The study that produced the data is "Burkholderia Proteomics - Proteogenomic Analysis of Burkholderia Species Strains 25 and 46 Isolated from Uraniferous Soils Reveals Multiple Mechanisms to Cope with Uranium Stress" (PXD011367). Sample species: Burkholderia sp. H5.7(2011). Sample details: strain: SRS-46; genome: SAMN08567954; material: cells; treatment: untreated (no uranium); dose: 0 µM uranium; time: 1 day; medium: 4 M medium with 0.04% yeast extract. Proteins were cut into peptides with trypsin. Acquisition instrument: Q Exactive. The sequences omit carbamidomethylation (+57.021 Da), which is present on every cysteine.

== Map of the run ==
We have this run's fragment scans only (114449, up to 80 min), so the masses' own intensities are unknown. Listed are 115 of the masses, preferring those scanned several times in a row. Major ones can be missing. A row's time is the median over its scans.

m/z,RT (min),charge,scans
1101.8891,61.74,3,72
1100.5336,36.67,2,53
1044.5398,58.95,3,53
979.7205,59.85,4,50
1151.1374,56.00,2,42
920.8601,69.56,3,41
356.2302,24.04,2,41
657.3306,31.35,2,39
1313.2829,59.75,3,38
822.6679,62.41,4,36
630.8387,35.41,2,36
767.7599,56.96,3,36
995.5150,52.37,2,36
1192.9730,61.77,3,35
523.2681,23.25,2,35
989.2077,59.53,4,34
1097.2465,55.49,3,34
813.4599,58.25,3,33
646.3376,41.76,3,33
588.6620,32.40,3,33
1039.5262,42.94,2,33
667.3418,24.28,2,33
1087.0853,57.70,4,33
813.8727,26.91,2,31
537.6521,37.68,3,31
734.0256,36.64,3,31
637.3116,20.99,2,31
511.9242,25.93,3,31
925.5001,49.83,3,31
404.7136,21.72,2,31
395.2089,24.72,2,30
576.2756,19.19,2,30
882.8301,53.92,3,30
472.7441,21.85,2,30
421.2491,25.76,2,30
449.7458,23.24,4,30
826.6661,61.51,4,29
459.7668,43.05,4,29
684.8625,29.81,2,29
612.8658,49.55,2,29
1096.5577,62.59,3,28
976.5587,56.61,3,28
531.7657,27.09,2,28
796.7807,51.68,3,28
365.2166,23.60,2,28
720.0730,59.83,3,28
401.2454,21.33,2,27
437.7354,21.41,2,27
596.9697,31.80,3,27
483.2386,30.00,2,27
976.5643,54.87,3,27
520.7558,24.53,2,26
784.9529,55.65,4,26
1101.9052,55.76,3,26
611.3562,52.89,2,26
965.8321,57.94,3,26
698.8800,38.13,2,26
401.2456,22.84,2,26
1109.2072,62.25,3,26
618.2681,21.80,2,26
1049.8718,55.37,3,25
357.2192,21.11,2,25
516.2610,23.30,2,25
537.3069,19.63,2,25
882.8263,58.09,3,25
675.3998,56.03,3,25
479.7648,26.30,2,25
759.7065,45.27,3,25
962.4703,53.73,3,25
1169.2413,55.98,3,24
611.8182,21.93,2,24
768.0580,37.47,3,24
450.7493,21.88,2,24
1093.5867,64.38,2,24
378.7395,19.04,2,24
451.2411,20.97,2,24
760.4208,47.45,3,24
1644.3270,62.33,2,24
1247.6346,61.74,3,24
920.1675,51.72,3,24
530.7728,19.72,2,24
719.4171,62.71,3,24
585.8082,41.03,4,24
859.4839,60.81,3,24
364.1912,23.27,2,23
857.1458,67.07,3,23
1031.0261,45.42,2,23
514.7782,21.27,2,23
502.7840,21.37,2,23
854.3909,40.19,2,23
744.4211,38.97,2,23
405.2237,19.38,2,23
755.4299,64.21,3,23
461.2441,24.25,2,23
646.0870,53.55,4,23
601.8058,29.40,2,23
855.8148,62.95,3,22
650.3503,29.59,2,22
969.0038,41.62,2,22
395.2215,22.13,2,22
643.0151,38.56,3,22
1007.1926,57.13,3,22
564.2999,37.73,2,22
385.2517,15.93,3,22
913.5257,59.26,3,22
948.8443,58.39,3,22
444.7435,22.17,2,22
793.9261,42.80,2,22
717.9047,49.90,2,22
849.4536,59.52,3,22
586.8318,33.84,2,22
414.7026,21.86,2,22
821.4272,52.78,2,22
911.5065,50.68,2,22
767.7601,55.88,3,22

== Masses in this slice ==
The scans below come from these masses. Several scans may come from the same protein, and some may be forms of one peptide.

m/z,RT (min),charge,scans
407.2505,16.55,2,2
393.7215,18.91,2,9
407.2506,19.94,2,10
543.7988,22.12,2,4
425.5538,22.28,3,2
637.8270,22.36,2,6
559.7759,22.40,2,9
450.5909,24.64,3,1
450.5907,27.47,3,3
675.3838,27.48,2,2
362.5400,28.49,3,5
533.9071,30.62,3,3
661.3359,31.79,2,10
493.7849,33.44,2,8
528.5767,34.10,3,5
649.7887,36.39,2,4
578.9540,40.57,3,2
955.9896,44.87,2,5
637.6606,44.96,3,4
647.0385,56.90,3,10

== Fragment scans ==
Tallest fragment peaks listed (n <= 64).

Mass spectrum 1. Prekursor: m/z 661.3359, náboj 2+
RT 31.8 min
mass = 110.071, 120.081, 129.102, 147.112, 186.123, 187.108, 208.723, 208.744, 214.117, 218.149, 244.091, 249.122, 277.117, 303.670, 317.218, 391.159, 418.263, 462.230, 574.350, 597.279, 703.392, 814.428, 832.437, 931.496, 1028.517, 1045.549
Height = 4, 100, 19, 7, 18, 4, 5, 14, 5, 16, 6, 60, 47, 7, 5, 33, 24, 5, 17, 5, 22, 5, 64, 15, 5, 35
Call: FENVEEGVTVAK
Match probability: 99%
Source protein: DNA-directed RNA polymerase subunit beta' (rpoC, A0A2S8I1R0, Burkholderia cepacia)
Peak identities: 120.081: imm F | 129.102: y1-H2O | 147.112: y1 | 186.123: NV-CO internal | 214.117: NV internal | 218.149: y2 | 244.091: EN internal | 249.122: a2 | 277.117: b2 | 317.218: y3 | 391.159: b3 | 418.263: y4 | 574.350: y6 | 703.392: y7 | 814.428: y8-H2O | 832.437: y8 | 931.496: y9 | 1028.517: y10-NH3 | 1045.549: y10

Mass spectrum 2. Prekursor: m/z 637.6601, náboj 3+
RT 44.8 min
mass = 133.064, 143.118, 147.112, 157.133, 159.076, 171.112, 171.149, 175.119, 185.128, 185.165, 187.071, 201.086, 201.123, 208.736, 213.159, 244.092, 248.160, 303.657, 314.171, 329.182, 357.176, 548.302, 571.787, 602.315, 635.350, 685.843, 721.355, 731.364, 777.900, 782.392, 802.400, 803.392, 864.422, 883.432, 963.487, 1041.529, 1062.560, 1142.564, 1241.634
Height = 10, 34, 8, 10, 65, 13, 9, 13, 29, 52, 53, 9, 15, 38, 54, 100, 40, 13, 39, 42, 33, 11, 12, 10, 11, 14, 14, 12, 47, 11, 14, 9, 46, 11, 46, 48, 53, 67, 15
Call: DAGILAEVTGTTSFGKDTK
Match probability: 99%
Source protein: DNA-directed RNA polymerase subunit beta' (rpoC, A0A2S8I1R0, Burkholderia cepacia)
Peak identities: 143.118: GI-CO internal | 147.112: y1 | 157.133: LA-CO internal | 159.076: a2 | 171.112: GI internal | 185.128: LA internal | 187.071: b2 | 201.086: AE internal | 201.123: VT internal | 244.092: b3 | 248.160: y2 | 314.171: LAE internal | 329.182: a4 | 357.176: b4 | 548.302: y5 | 571.787: y11++ | 685.843: y13++ | 721.355: y14++ | 777.900: y15++ | 1041.529: y10 | 1142.564: y11 | 1241.634: y12
Likely interfering peptide: VLVVNDAFELR, charge 2, m/z 637.86; its peaks: 175.119: y1 | 213.159: b2 | 635.350: y5 | 864.422: y7 | 963.487: y8 | 1062.560: y9

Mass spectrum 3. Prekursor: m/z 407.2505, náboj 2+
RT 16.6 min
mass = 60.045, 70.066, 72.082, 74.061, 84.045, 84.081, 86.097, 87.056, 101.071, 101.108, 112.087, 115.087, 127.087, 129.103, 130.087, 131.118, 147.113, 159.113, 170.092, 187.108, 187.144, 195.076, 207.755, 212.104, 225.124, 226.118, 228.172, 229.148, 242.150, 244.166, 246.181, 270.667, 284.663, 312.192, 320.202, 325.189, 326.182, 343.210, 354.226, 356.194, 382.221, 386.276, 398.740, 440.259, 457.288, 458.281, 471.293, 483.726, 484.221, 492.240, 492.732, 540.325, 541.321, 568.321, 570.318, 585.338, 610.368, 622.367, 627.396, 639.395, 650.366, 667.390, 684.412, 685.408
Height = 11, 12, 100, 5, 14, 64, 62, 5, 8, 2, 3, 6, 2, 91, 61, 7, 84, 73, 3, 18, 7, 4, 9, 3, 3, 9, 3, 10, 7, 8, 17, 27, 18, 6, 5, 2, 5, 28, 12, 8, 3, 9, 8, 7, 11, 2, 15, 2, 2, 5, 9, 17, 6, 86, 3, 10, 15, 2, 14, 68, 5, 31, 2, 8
Call: SVRPQVK
Match probability: 95%
Source protein: DNA-directed RNA polymerase subunit beta' (rpoC, A0A2S8I1R0, Burkholderia cepacia)
Peak identities: 60.045: a1 | 70.066: imm P | 72.082: imm V | 84.045: imm Q-NH3 | 84.081: imm K-NH3 | 101.071: imm Q | 101.108: imm K | 112.087: imm R-NH3 | 129.103: y1-H2O | 130.087: y1-NH3 | 147.113: y1 | 159.113: a2 | 187.108: b2 | 226.118: PQ internal | 228.172: y2-H2O | 246.181: y2 | 284.663: b5++ | 325.189: b6-H2O++ | 326.182: b3-NH3 | 343.210: b3 | 382.221: RPQ internal | 398.740: parent-NH3++ | 440.259: b4 | 471.293: y4 | 540.325: a5 | 568.321: b5 | 610.368: y5-NH3 | 627.396: y5 | 639.395: a6 | 650.366: b6-NH3 | 667.390: b6

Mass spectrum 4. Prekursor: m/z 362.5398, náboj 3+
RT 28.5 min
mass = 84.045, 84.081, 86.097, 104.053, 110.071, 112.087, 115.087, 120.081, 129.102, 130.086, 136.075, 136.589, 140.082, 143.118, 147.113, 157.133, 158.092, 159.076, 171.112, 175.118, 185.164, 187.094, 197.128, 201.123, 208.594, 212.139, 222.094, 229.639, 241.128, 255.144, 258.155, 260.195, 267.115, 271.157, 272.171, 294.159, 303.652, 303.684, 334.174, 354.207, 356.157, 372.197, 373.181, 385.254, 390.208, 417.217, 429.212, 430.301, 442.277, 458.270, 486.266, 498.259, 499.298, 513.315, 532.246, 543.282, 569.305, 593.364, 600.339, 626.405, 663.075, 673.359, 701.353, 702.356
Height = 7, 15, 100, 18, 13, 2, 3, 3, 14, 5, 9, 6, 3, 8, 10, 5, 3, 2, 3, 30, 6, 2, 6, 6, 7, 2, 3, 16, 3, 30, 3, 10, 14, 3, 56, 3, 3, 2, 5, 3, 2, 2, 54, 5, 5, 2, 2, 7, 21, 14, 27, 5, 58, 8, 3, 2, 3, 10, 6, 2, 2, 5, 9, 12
Call: TRDITGGLPR
Match probability: 99%
Source protein: DNA-directed RNA polymerase subunit beta' (rpoC, A0A2S8I1R0, Burkholderia cepacia)
Peak identities: 86.097: imm L/I | 112.087: imm R-NH3 | 136.589: y2++ | 143.118: GL-CO internal | 158.092: y1-NH3 | 159.076: TG internal | 171.112: GL internal | 175.118: y1 | 187.094: b3++ | 241.128: b2-NH3 | 255.144: y2-NH3 | 258.155: b2 | 272.171: y2 | 294.159: b5++ | 356.157: b3-NH3 | 373.181: b3 | 385.254: y3 | 442.277: y4 | 458.270: a4 | 486.266: b4 | 499.298: y5 | 569.305: b5-H2O | 600.339: y6 | 673.359: a7 | 701.353: b7

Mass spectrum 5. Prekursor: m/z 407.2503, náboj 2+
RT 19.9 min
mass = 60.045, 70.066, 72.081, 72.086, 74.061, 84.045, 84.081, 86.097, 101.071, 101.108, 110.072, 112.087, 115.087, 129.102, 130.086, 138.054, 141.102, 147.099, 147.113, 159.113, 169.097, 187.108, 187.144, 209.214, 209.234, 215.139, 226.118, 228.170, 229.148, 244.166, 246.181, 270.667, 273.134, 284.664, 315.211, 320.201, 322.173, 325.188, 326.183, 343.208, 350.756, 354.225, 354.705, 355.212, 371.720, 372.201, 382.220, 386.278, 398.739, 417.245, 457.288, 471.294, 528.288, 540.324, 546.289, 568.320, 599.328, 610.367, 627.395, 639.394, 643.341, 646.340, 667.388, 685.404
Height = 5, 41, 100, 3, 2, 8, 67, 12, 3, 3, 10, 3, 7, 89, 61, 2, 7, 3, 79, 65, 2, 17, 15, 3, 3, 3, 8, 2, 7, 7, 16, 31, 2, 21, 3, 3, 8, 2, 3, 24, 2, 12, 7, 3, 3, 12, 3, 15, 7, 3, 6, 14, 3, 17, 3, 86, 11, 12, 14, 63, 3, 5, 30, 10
The same precursor as scan 3, but 3 min later. The peaks in common include that scan's b3, b5, b5++, b6, y1, y2, y4 and y5.
Call: SVRPQVK
Match probability: 85%
Source protein: DNA-directed RNA polymerase subunit beta' (rpoC, A0A2S8I1R0, Burkholderia cepacia)
Peak identities: 60.045: a1 | 70.066: imm P | 72.081: imm V | 84.045: imm Q-NH3 | 84.081: imm K-NH3 | 101.071: imm Q | 101.108: imm K | 112.087: imm R-NH3 | 129.102: y1-H2O | 130.086: y1-NH3 | 147.113: y1 | 159.113: a2 | 169.097: b2-H2O | 187.108: b2 | 226.118: PQ internal | 228.170: y2-H2O | 246.181: y2 | 284.664: b5++ | 315.211: a3 | 325.188: PQV internal | 326.183: b3-NH3 | 343.208: b3 | 382.220: RPQ internal | 398.739: parent-NH3++ | 471.294: y4 | 540.324: a5 | 568.320: b5 | 610.367: y5-NH3 | 627.395: y5 | 639.394: a6 | 667.388: b6

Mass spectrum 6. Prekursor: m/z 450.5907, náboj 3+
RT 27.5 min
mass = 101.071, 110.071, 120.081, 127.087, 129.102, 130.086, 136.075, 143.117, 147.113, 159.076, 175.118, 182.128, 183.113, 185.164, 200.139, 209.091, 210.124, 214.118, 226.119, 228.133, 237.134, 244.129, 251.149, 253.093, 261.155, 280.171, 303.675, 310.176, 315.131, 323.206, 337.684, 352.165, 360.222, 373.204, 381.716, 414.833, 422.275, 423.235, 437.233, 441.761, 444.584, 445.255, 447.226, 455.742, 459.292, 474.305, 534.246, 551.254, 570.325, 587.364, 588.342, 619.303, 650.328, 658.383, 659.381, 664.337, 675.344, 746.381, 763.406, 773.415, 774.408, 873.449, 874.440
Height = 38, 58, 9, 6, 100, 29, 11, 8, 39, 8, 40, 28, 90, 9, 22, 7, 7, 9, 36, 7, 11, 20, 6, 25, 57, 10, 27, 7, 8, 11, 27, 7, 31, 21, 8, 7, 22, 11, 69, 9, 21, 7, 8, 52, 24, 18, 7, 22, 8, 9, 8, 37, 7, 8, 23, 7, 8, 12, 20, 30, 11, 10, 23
Call: QVLVHDAQVVNK
Match probability: 99%
Source protein: DNA-directed RNA polymerase subunit beta' (rpoC, A0A2S8I1R0, Burkholderia cepacia)
Peak identities: 101.071: a1 | 110.071: imm H | 129.102: y1-H2O | 130.086: y1-NH3 | 147.113: y1 | 200.139: a2 | 210.124: b2-H2O | 214.118: VN internal | 228.133: b2 | 237.134: VH internal | 244.129: y2-NH3 | 253.093: HD internal | 261.155: y2 | 280.171: b5-H2O++ | 315.131: DAQ internal | 323.206: b3-H2O | 337.684: b6-H2O++ | 360.222: y3 | 373.204: b7-H2O++ | 422.275: b4-H2O | 437.233: b8-H2O++ | 444.584: parent-H2O+++ | 447.226: y8-NH3++ | 455.742: y8++ | 459.292: y4 | 570.325: y5-NH3 | 658.383: y6 | 675.344: b6-NH3 | 746.381: b7-NH3 | 763.406: b7 | 773.415: y7 | 873.449: b8-H2O | 874.440: b8-NH3

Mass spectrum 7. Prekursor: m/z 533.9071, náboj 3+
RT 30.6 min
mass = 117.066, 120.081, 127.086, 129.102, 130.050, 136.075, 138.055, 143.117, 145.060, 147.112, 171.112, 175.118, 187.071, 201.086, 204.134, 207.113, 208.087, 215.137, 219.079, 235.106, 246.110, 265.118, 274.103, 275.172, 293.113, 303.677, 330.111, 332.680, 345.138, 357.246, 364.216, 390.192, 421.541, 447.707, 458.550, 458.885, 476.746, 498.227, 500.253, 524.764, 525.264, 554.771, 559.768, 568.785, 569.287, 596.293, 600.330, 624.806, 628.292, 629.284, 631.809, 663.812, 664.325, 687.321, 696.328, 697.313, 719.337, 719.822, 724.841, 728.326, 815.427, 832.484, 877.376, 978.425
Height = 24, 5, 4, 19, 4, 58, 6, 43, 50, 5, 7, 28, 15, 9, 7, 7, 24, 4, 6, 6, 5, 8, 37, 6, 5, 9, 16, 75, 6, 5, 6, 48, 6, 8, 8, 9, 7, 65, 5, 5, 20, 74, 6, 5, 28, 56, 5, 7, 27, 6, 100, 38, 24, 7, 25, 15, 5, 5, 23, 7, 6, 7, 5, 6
Call: SGEAM(ox)ITDDFGRER
Match probability: 99%
Source protein: DNA-directed RNA polymerase subunit beta' (rpoC, A0A2S8I1R0, Burkholderia cepacia)
Peak identities: 117.066: a2 | 120.081: imm F | 145.060: b2 | 175.118: y1 | 187.071: GE internal | 201.086: EA internal | 215.137: IT internal | 219.079: AM(ox) internal | 246.110: a3 | 274.103: b3 | 332.680: y5++ | 345.138: b4 | 390.192: y6++ | 447.707: y7++ | 498.227: y8++ | 500.253: y4-NH3 | 554.771: y9++ | 596.293: y10-CH4SO++ | 628.292: y10++ | 631.809: y11-CH4SO++ | 663.812: y11++ | 696.328: y12-CH4SO++ | 719.822: y12-NH3++ | 728.326: y12++ | 877.376: y7-NH3 | 978.425: y8-NH3

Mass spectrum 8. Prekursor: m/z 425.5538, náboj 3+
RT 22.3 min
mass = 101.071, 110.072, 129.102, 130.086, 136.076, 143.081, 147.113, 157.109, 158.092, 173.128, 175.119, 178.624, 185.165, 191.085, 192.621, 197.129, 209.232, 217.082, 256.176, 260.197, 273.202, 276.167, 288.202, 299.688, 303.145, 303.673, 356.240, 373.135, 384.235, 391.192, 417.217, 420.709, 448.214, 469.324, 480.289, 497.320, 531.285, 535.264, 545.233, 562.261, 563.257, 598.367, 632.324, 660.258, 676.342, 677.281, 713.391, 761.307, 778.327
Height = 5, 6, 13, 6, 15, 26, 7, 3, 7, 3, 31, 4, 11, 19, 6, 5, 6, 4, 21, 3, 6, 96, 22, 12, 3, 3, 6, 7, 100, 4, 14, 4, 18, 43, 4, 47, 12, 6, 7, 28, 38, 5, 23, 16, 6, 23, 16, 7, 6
Call: RVQITDNGDTR
Match probability: 99%
Source protein: DNA-directed RNA polymerase subunit beta' (rpoC, A0A2S8I1R0, Burkholderia cepacia)
Peak identities: 101.071: imm Q | 157.109: y1-H2O | 158.092: y1-NH3 | 175.119: y1 | 192.621: b3++ | 217.082: TD internal | 256.176: b2 | 276.167: y2 | 299.688: b5++ | 356.240: a3 | 384.235: b3 | 391.192: y3 | 448.214: y4 | 469.324: a4 | 480.289: b4-NH3 | 497.320: b4 | 545.233: y5-NH3 | 562.261: y5 | 598.367: b5 | 660.258: y6-NH3 | 677.281: y6 | 713.391: b6 | 761.307: y7-NH3 | 778.327: y7

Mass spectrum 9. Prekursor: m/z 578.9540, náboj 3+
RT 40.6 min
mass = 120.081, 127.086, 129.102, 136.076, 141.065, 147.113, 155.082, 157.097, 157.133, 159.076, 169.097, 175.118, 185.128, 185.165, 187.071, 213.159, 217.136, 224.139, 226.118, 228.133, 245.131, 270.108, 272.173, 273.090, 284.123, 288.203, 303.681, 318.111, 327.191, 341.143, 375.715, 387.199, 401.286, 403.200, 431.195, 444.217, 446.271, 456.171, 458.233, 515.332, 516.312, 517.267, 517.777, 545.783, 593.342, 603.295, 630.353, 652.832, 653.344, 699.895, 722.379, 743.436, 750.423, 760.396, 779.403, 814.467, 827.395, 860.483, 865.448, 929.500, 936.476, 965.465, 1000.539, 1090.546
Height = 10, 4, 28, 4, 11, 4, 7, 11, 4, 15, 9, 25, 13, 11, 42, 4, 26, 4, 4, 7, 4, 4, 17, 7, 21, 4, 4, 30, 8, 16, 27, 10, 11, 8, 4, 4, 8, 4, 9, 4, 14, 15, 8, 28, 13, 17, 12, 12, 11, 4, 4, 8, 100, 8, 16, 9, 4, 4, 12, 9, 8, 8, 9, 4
Call: GEMIVDGPADPHDILR
Match probability: 99%
Source protein: DNA-directed RNA polymerase subunit beta' (rpoC, A0A2S8I1R0, Burkholderia cepacia)
Peak identities: 127.086: GP-CO internal | 155.082: GP internal | 159.076: a2 | 169.097: PA internal | 175.118: y1 | 185.165: IV-CO internal | 187.071: b2 | 213.159: IV internal | 217.136: MI-CO internal | 226.118: GPA internal | 245.131: MI internal | 270.108: DGP internal | 284.123: PAD internal | 288.203: y2 | 318.111: b3 | 327.191: y5++ | 341.143: DGPA internal | 375.715: y6++ | 401.286: y3 | 403.200: a4 | 431.195: b4 | 516.312: y4 | 517.267: y9++ | 545.783: y10++ | 603.295: y11++ | 652.832: y12++ | 750.423: y6 | 865.448: y7 | 936.476: y8

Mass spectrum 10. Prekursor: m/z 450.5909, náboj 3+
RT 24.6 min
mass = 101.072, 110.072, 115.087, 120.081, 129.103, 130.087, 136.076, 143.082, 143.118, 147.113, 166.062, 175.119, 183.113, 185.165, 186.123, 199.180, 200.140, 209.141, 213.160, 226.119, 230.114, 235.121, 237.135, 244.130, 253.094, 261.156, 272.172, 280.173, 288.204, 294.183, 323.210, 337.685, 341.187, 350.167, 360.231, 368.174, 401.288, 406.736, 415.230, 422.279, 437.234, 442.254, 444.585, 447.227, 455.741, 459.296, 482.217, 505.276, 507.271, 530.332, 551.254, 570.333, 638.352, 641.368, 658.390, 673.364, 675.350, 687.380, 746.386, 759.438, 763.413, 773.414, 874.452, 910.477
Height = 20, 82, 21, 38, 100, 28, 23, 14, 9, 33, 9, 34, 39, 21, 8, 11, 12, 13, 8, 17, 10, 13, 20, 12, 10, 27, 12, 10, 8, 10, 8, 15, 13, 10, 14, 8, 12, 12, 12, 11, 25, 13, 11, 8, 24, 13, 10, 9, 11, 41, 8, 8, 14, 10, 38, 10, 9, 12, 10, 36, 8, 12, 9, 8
Same precursor as scan 6, but 3 min earlier. Shared peaks include scan 6's b7, y1, y2, y4, y6, y7 and y8++.
Call: QVLVHDAQVVNK
Match probability: 99%
Source protein: DNA-directed RNA polymerase subunit beta' (rpoC, A0A2S8I1R0, Burkholderia cepacia)
Peak identities: 101.072: a1 | 110.072: imm H | 129.103: y1-H2O | 130.087: y1-NH3 | 147.113: y1 | 185.165: VL-CO internal | 200.140: a2 | 209.141: VH-CO internal | 213.160: VL internal | 237.135: VH internal | 244.130: y2-NH3 | 253.094: HD internal | 261.156: y2 | 280.173: b5-H2O++ | 294.183: y5++ | 323.210: b3-H2O | 337.685: b6-H2O++ | 422.279: b4-H2O | 437.234: b8-H2O++ | 444.585: parent-H2O+++ | 447.227: y8-NH3++ | 455.741: y8++ | 459.296: y4 | 505.276: y9++ | 641.368: y6-NH3 | 658.390: y6 | 675.350: b6-NH3 | 746.386: b7-NH3 | 763.413: b7 | 773.414: y7 | 874.452: b8-NH3 | 910.477: y8

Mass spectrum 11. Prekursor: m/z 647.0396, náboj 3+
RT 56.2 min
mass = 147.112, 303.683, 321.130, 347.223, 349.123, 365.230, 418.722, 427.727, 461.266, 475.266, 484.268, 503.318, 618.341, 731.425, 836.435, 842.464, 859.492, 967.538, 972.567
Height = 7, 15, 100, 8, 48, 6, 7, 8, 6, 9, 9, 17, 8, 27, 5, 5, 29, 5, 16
Call: unknown

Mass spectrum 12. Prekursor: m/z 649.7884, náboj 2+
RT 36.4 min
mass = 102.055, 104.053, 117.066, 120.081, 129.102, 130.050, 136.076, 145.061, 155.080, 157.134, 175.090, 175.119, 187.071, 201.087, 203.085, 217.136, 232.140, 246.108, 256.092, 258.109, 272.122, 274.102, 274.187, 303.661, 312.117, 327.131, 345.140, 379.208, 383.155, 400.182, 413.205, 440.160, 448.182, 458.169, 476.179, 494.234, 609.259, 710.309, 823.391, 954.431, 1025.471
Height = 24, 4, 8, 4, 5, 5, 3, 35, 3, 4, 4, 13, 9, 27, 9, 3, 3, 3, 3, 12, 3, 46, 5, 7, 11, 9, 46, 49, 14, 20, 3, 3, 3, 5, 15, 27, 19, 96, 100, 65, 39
Against scan 7, the neutral mass is about 301.14 Da lighter. Shared peaks include that scan's b2, b3, b4 and y1.
Call: SGEAMITDDFGR
Match probability: 99%
Source protein: DNA-directed RNA polymerase subunit beta' (rpoC, A0A2S8I1R0, Burkholderia cepacia)
Peak identities: 102.055: imm E | 104.053: imm M | 117.066: a2 | 120.081: imm F | 145.061: b2 | 175.090: AM-CO internal | 175.119: y1 | 187.071: GE internal | 201.087: EA internal | 203.085: AM internal | 232.140: y2 | 246.108: a3 | 256.092: b3-H2O | 258.109: GEA internal | 274.102: b3 | 327.131: b4-H2O | 345.140: b4 | 379.208: y3 | 448.182: a5 | 458.169: b5-H2O | 476.179: b5 | 494.234: y4 | 609.259: y5 | 710.309: y6 | 823.391: y7 | 954.431: y8 | 1025.471: y9

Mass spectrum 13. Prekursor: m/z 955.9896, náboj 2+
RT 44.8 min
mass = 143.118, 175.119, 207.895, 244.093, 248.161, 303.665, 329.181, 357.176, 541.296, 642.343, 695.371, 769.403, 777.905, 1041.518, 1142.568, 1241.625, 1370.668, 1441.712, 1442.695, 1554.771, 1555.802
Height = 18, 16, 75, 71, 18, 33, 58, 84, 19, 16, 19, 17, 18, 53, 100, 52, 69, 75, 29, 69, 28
The same neutral mass as scan 2, at another charge and at about the same time. The peaks in common include that scan's b3, b4, y2, y10, y11, y12 and y15++.
Call: DAGILAEVTGTTSFGKDTK
Match probability: 99%
Source protein: DNA-directed RNA polymerase subunit beta' (rpoC, A0A2S8I1R0, Burkholderia cepacia)
Peak identities: 244.093: b3 | 248.161: y2 | 329.181: a4 | 357.176: b4 | 541.296: b6 | 695.371: y6 | 769.403: b8 | 777.905: y15++ | 1041.518: y10 | 1142.568: y11 | 1241.625: y12 | 1370.668: y13 | 1441.712: y14 | 1554.771: y15

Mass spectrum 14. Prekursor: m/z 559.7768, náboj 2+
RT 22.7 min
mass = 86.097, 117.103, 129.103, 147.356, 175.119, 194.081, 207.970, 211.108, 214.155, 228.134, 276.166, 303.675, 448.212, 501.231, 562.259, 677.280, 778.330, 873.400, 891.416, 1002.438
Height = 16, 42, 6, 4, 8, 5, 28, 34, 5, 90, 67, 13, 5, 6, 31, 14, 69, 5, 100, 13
Relative to scan 8, the neutral mass is about 156.10 Da lighter. Shared peaks include scan 8's y1, y2, y4, y5, y6 and y7. Shifted by that mass: that scan's b3 to 228.134 (b2 here).
Call: VQITDNGDTR
Match probability: 99%
Source protein: DNA-directed RNA polymerase subunit beta' (rpoC, A0A2S8I1R0, Burkholderia cepacia)
Peak identities: 86.097: imm L/I | 175.119: y1 | 211.108: b2-NH3 | 228.134: b2 | 276.166: y2 | 448.212: y4 | 501.231: y9-H2O++ | 562.259: y5 | 677.280: y6 | 778.330: y7 | 873.400: y8-H2O | 891.416: y8 | 1002.438: y9-NH3

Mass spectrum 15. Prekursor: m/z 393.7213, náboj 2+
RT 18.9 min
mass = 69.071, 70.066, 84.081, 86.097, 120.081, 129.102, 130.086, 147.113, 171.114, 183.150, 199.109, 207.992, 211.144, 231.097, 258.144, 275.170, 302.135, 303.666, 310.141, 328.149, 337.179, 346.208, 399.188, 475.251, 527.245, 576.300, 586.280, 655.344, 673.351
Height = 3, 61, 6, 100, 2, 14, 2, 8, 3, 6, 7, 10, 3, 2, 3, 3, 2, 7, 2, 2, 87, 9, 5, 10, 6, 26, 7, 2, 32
Call: IPTEAQK
Match probability: 99%
Source protein: DNA-directed RNA polymerase subunit beta' (rpoC, A0A2S8I1R0, Burkholderia cepacia)
Peak identities: 70.066: imm P | 84.081: imm K-NH3 | 86.097: imm L/I | 129.102: y1-H2O | 130.086: y1-NH3 | 147.113: y1 | 171.114: PT-CO internal | 183.150: a2 | 199.109: PT internal | 211.144: b2 | 231.097: TE internal | 258.144: y2-NH3 | 275.170: y2 | 302.135: TEA internal | 310.141: PTE-H2O internal | 328.149: PTE internal | 337.179: y6++ | 346.208: y3 | 399.188: PTEA internal | 475.251: y4 | 527.245: PTEAQ internal | 576.300: y5 | 655.344: y6-H2O | 673.351: y6

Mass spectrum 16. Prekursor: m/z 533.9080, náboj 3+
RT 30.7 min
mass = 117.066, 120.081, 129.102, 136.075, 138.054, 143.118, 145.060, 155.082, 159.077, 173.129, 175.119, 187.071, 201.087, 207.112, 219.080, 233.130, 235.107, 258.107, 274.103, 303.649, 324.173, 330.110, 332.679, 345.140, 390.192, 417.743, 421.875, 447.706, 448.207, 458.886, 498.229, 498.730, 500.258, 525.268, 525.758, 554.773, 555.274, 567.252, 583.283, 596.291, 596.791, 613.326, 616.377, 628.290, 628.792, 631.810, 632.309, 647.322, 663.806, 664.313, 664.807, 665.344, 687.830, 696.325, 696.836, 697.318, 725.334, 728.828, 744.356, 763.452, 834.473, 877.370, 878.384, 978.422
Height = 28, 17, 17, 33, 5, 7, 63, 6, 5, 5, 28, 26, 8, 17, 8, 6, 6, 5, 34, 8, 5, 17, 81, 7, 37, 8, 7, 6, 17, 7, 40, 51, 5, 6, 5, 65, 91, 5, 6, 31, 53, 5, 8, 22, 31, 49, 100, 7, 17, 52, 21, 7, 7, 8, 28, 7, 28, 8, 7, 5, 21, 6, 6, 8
Same precursor as scan 7 and at about the same time. The peaks in common include scan 7's y1, y5++, y6++, y7++, y8++, y9++, y10++ and y11++.
Call: SGEAM(ox)ITDDFGRER
Match probability: 99%
Source protein: DNA-directed RNA polymerase subunit beta' (rpoC, A0A2S8I1R0, Burkholderia cepacia)
Peak identities: 117.066: a2 | 120.081: imm F | 145.060: b2 | 175.119: y1 | 258.107: GEA internal | 274.103: b3 | 332.679: y5++ | 345.140: b4 | 390.192: y6++ | 447.706: y7++ | 498.229: y8++ | 500.258: y4-NH3 | 554.773: y9++ | 596.291: y10-CH4SO++ | 628.290: y10++ | 628.792: y10++ M+1 | 631.810: y11-CH4SO++ | 647.322: y5-NH3 | 663.806: y11++ | 877.370: y7-NH3 | 978.422: y8-NH3

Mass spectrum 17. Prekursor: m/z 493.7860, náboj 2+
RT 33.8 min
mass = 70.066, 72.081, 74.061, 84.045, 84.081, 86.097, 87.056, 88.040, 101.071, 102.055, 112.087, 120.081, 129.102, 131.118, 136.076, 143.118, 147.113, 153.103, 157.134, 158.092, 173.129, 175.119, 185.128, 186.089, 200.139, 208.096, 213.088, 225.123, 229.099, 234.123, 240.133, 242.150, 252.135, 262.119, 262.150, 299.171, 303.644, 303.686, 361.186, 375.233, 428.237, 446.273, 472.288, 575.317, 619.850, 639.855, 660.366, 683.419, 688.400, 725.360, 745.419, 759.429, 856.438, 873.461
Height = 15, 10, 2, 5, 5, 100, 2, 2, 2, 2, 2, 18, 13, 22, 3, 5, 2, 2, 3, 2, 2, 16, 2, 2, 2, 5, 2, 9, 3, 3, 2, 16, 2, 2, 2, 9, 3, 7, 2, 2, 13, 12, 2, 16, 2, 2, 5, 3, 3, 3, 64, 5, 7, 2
Call: LQGIEALSR
Match probability: 99%
Source protein: DNA-directed RNA polymerase subunit beta' (rpoC, A0A2S8I1R0, Burkholderia cepacia)
Peak identities: 84.045: imm E-H2O | 86.097: imm L/I | 101.071: imm Q | 102.055: imm E | 112.087: imm R-NH3 | 157.134: AL-CO internal | 158.092: y1-NH3 | 175.119: y1 | 185.128: AL internal | 186.089: QG internal | 225.123: b2-NH3 | 242.150: b2 | 262.150: y2 | 299.171: b3 | 375.233: y3 | 428.237: y8-H2O++ | 446.273: y4 | 575.317: y5 | 688.400: y6 | 745.419: y7

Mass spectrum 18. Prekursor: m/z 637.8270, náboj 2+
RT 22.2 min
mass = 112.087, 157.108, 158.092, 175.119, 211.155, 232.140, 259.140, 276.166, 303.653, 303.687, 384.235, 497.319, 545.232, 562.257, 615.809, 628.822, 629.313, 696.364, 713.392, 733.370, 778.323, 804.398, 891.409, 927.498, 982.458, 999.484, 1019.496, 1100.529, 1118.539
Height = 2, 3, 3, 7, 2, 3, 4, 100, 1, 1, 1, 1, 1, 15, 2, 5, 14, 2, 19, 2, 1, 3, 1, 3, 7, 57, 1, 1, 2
Same neutral mass as scan 8, at another charge and at about the same time. The peaks in common include that scan's b3, b4, b6, y1, y2, y5 and y7.
Call: RVQITDNGDTR
Match probability: 99%
Source protein: DNA-directed RNA polymerase subunit beta' (rpoC, A0A2S8I1R0, Burkholderia cepacia)
Peak identities: 112.087: imm R-NH3 | 157.108: y1-H2O | 158.092: y1-NH3 | 175.119: y1 | 259.140: y2-NH3 | 276.166: y2 | 384.235: b3 | 497.319: b4 | 545.232: y5-NH3 | 562.257: y5 | 628.822: parent-H2O++ | 629.313: parent-NH3++ | 696.364: b6-NH3 | 713.392: b6 | 778.323: y7 | 891.409: y8 | 982.458: b9-NH3 | 999.484: b9 | 1100.529: b10 | 1118.539: y10

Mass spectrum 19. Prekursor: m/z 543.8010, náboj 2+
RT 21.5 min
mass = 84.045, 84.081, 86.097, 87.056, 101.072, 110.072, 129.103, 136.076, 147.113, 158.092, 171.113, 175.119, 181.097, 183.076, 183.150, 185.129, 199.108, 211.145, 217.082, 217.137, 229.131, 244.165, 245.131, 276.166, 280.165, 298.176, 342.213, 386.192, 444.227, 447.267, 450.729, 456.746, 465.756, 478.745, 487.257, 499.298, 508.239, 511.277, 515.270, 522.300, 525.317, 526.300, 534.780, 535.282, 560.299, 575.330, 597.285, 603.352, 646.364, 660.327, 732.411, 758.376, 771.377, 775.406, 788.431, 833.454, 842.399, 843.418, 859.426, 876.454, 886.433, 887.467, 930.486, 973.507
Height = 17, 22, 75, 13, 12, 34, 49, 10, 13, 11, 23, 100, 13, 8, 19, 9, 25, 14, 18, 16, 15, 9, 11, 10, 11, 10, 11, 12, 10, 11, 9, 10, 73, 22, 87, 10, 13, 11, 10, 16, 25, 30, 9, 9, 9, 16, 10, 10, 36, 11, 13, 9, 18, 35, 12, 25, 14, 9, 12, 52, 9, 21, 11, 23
Compared with scan 15, the neutral mass is about 300.16 Da heavier. The peaks in common include that scan's b2. Moved by the same mass: scan 15's y1 to 447.267 (y3 here), y2 to 575.330 (y4 here), y3 to 646.364 (y5 here), y4 to 775.406 (y6 here), y5 to 876.454 (y7 here).
Call: IPTEAQK(carb)TR
Match probability: 90%
Source protein: DNA-directed RNA polymerase subunit beta' (rpoC, A0A2S8I1R0, Burkholderia cepacia)
Peak identities: 84.045: imm E-H2O | 86.097: imm L/I | 101.072: imm Q | 158.092: y1-NH3 | 171.113: PT-CO internal | 175.119: y1 | 181.097: PT-H2O internal | 183.150: a2 | 199.108: PT internal | 211.145: b2 | 276.166: y2 | 447.267: y3 | 456.746: b8++ | 478.745: y8-NH3++ | 487.257: y8++ | 535.282: parent-NH3++ | 575.330: y4 | 646.364: y5 | 758.376: y6-NH3 | 775.406: y6 | 859.426: y7-NH3 | 876.454: y7 | 973.507: y8

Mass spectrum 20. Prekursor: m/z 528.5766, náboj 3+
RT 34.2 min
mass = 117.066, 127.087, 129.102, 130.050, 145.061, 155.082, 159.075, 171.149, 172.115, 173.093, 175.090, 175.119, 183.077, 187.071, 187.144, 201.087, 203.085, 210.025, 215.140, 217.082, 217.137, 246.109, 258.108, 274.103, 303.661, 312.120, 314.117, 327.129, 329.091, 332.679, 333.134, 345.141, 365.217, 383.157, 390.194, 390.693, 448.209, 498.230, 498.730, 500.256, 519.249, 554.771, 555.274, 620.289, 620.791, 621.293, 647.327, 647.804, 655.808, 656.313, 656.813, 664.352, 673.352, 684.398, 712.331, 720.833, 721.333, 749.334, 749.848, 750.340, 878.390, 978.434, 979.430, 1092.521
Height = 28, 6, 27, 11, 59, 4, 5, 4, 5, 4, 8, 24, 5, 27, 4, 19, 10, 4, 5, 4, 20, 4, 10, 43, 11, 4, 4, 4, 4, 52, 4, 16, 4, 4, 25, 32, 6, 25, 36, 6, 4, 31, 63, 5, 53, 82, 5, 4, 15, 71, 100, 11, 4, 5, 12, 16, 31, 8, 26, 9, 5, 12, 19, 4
Relative to scan 7, the neutral mass is about 15.99 Da lighter. Shared peaks include that scan's b2, b3, b4, y1, y5++, y6++, y8++ and y9++. Moved by the same mass, divided by the ion's charge: that scan's y10++ to 620.289, y11++ to 655.808.
Call: SGEAMITDDFGRER
Match probability: 99%
Source protein: DNA-directed RNA polymerase subunit beta' (rpoC, A0A2S8I1R0, Burkholderia cepacia)
Peak identities: 117.066: a2 | 145.061: b2 | 175.119: y1 | 246.109: a3 | 258.108: GEA internal | 274.103: b3 | 327.129: b4-H2O | 332.679: y5++ | 345.141: b4 | 390.194: y6++ | 498.230: y8++ | 500.256: y4-NH3 | 554.771: y9++ | 620.289: y10++ | 647.327: y5-NH3 | 655.808: y11++ | 664.352: y5 | 978.434: y8-NH3

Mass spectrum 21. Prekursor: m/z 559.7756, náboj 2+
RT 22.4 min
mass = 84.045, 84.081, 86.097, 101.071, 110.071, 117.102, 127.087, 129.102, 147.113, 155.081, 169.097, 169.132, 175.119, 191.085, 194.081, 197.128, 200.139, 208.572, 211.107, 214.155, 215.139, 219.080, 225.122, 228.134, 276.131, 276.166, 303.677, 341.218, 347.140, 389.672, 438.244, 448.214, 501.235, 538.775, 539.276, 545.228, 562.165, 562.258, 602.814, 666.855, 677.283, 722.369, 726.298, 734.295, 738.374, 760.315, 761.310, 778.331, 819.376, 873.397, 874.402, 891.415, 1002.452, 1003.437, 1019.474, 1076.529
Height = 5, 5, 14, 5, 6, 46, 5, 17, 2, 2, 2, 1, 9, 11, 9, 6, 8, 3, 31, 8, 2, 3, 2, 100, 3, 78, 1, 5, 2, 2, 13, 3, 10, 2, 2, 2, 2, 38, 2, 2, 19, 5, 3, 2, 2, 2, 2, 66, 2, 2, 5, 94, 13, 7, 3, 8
The same precursor as scan 14 and at about the same time. Recurring here: that scan's b2, y1, y2, y4, y5, y6, y7 and y8.
Call: VQITDNGDTR
Match probability: 99%
Source protein: DNA-directed RNA polymerase subunit beta' (rpoC, A0A2S8I1R0, Burkholderia cepacia)
Peak identities: 84.045: imm Q-NH3 | 86.097: imm L/I | 101.071: imm Q | 175.119: y1 | 197.128: IT-H2O internal | 200.139: a2 | 211.107: b2-NH3 | 215.139: IT internal | 228.134: b2 | 276.166: y2 | 341.218: b3 | 389.672: y7++ | 448.214: y4 | 501.235: y9-H2O++ | 539.276: b5-H2O | 545.228: y5-NH3 | 562.258: y5 | 677.283: y6 | 760.315: y7-H2O | 761.310: y7-NH3 | 778.331: y7 | 873.397: y8-H2O | 891.415: y8 | 1002.452: y9-NH3 | 1019.474: y9

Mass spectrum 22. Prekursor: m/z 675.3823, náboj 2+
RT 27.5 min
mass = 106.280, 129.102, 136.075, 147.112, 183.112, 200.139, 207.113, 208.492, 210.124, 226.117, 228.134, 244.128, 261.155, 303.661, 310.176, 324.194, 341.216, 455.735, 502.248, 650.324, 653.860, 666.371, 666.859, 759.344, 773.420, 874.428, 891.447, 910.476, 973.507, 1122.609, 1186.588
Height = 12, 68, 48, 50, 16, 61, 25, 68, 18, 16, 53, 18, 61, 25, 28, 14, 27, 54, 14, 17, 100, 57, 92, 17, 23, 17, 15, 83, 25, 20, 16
The same neutral mass as scan 6, at another charge and at about the same time. Shared peaks include scan 6's b2, y1, y2, y7 and y8++.
Call: QVLVHDAQVVNK
Match probability: 99%
Source protein: DNA-directed RNA polymerase subunit beta' (rpoC, A0A2S8I1R0, Burkholderia cepacia)
Peak identities: 129.102: y1-H2O | 147.112: y1 | 200.139: a2 | 210.124: b2-H2O | 228.134: b2 | 244.128: y2-NH3 | 261.155: y2 | 324.194: b3-NH3 | 341.216: b3 | 455.735: y8++ | 666.371: parent-H2O++ | 666.859: parent-NH3++ | 773.420: y7 | 874.428: b8-NH3 | 910.476: y8 | 973.507: b9-NH3 | 1122.609: y10

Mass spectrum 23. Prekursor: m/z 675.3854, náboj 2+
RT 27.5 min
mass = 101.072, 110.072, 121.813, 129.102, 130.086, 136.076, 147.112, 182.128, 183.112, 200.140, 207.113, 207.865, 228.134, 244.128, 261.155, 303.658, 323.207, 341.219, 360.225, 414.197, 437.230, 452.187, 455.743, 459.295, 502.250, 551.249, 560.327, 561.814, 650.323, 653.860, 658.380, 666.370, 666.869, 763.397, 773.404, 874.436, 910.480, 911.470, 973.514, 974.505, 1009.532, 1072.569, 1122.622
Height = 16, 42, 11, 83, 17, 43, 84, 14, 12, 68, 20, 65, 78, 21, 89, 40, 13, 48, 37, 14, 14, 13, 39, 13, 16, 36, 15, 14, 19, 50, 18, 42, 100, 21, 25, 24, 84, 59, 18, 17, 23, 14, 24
Same neutral mass as scan 10, at another charge, but 3 min later. Recurring here: scan 10's b7, y1, y2, y4, y6, y7, y8 and y8++.
Call: QVLVHDAQVVNK
Match probability: 99%
Source protein: DNA-directed RNA polymerase subunit beta' (rpoC, A0A2S8I1R0, Burkholderia cepacia)
Peak identities: 101.072: a1 | 110.072: imm H | 129.102: y1-H2O | 130.086: y1-NH3 | 147.112: y1 | 200.140: a2 | 228.134: b2 | 244.128: y2-NH3 | 261.155: y2 | 323.207: b3-H2O | 341.219: b3 | 360.225: y3 | 414.197: DAQV internal | 437.230: b8-H2O++ | 452.187: HDAQ internal | 455.743: y8++ | 459.295: y4 | 560.327: b5-NH3 | 561.814: y10++ | 658.380: y6 | 666.370: parent-H2O++ | 666.869: parent-NH3++ | 763.397: b7 | 773.404: y7 | 874.436: b8-NH3 | 910.480: y8 | 973.514: b9-NH3 | 1009.532: y9 | 1072.569: b10-NH3 | 1122.622: y10

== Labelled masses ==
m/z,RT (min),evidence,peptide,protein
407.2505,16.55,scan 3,SVRPQVK,rpoC
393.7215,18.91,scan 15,IPTEAQK,rpoC
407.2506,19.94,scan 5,SVRPQVK,rpoC
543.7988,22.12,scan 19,IPTEAQK(carb)TR,rpoC
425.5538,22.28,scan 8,RVQITDNGDTR,rpoC
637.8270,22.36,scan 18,RVQITDNGDTR,rpoC
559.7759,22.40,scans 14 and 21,VQITDNGDTR,rpoC
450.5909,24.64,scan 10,QVLVHDAQVVNK,rpoC
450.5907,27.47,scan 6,QVLVHDAQVVNK,rpoC
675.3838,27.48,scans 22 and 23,QVLVHDAQVVNK,rpoC
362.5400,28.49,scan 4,TRDITGGLPR,rpoC
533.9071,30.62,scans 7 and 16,SGEAM(ox)ITDDFGRER,rpoC
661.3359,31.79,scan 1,FENVEEGVTVAK,rpoC
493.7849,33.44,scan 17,LQGIEALSR,rpoC
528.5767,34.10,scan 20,SGEAMITDDFGRER,rpoC
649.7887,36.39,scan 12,SGEAMITDDFGR,rpoC
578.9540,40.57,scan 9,GEMIVDGPADPHDILR,rpoC
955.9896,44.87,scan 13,DAGILAEVTGTTSFGKDTK,rpoC
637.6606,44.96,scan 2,DAGILAEVTGTTSFGKDTK,rpoC
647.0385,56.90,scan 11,no label,-

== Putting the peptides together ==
- Scans 1, 2, 3, 4, 5, 6, 7, 8, 9, 10, 12, 13, 14, 15, 16, 17, 18, 19, 20, 21, 22 and 23: 13 peptides of DNA-directed RNA polymerase subunit beta' (rpoC, A0A2S8I1R0, Burkholderia cepacia). These scans cover residues 985-998, 1043-1054, 1080-1086, 1131-1147, 1159-1177, 1201-1237 and 1269-1279 of its 1415 residues.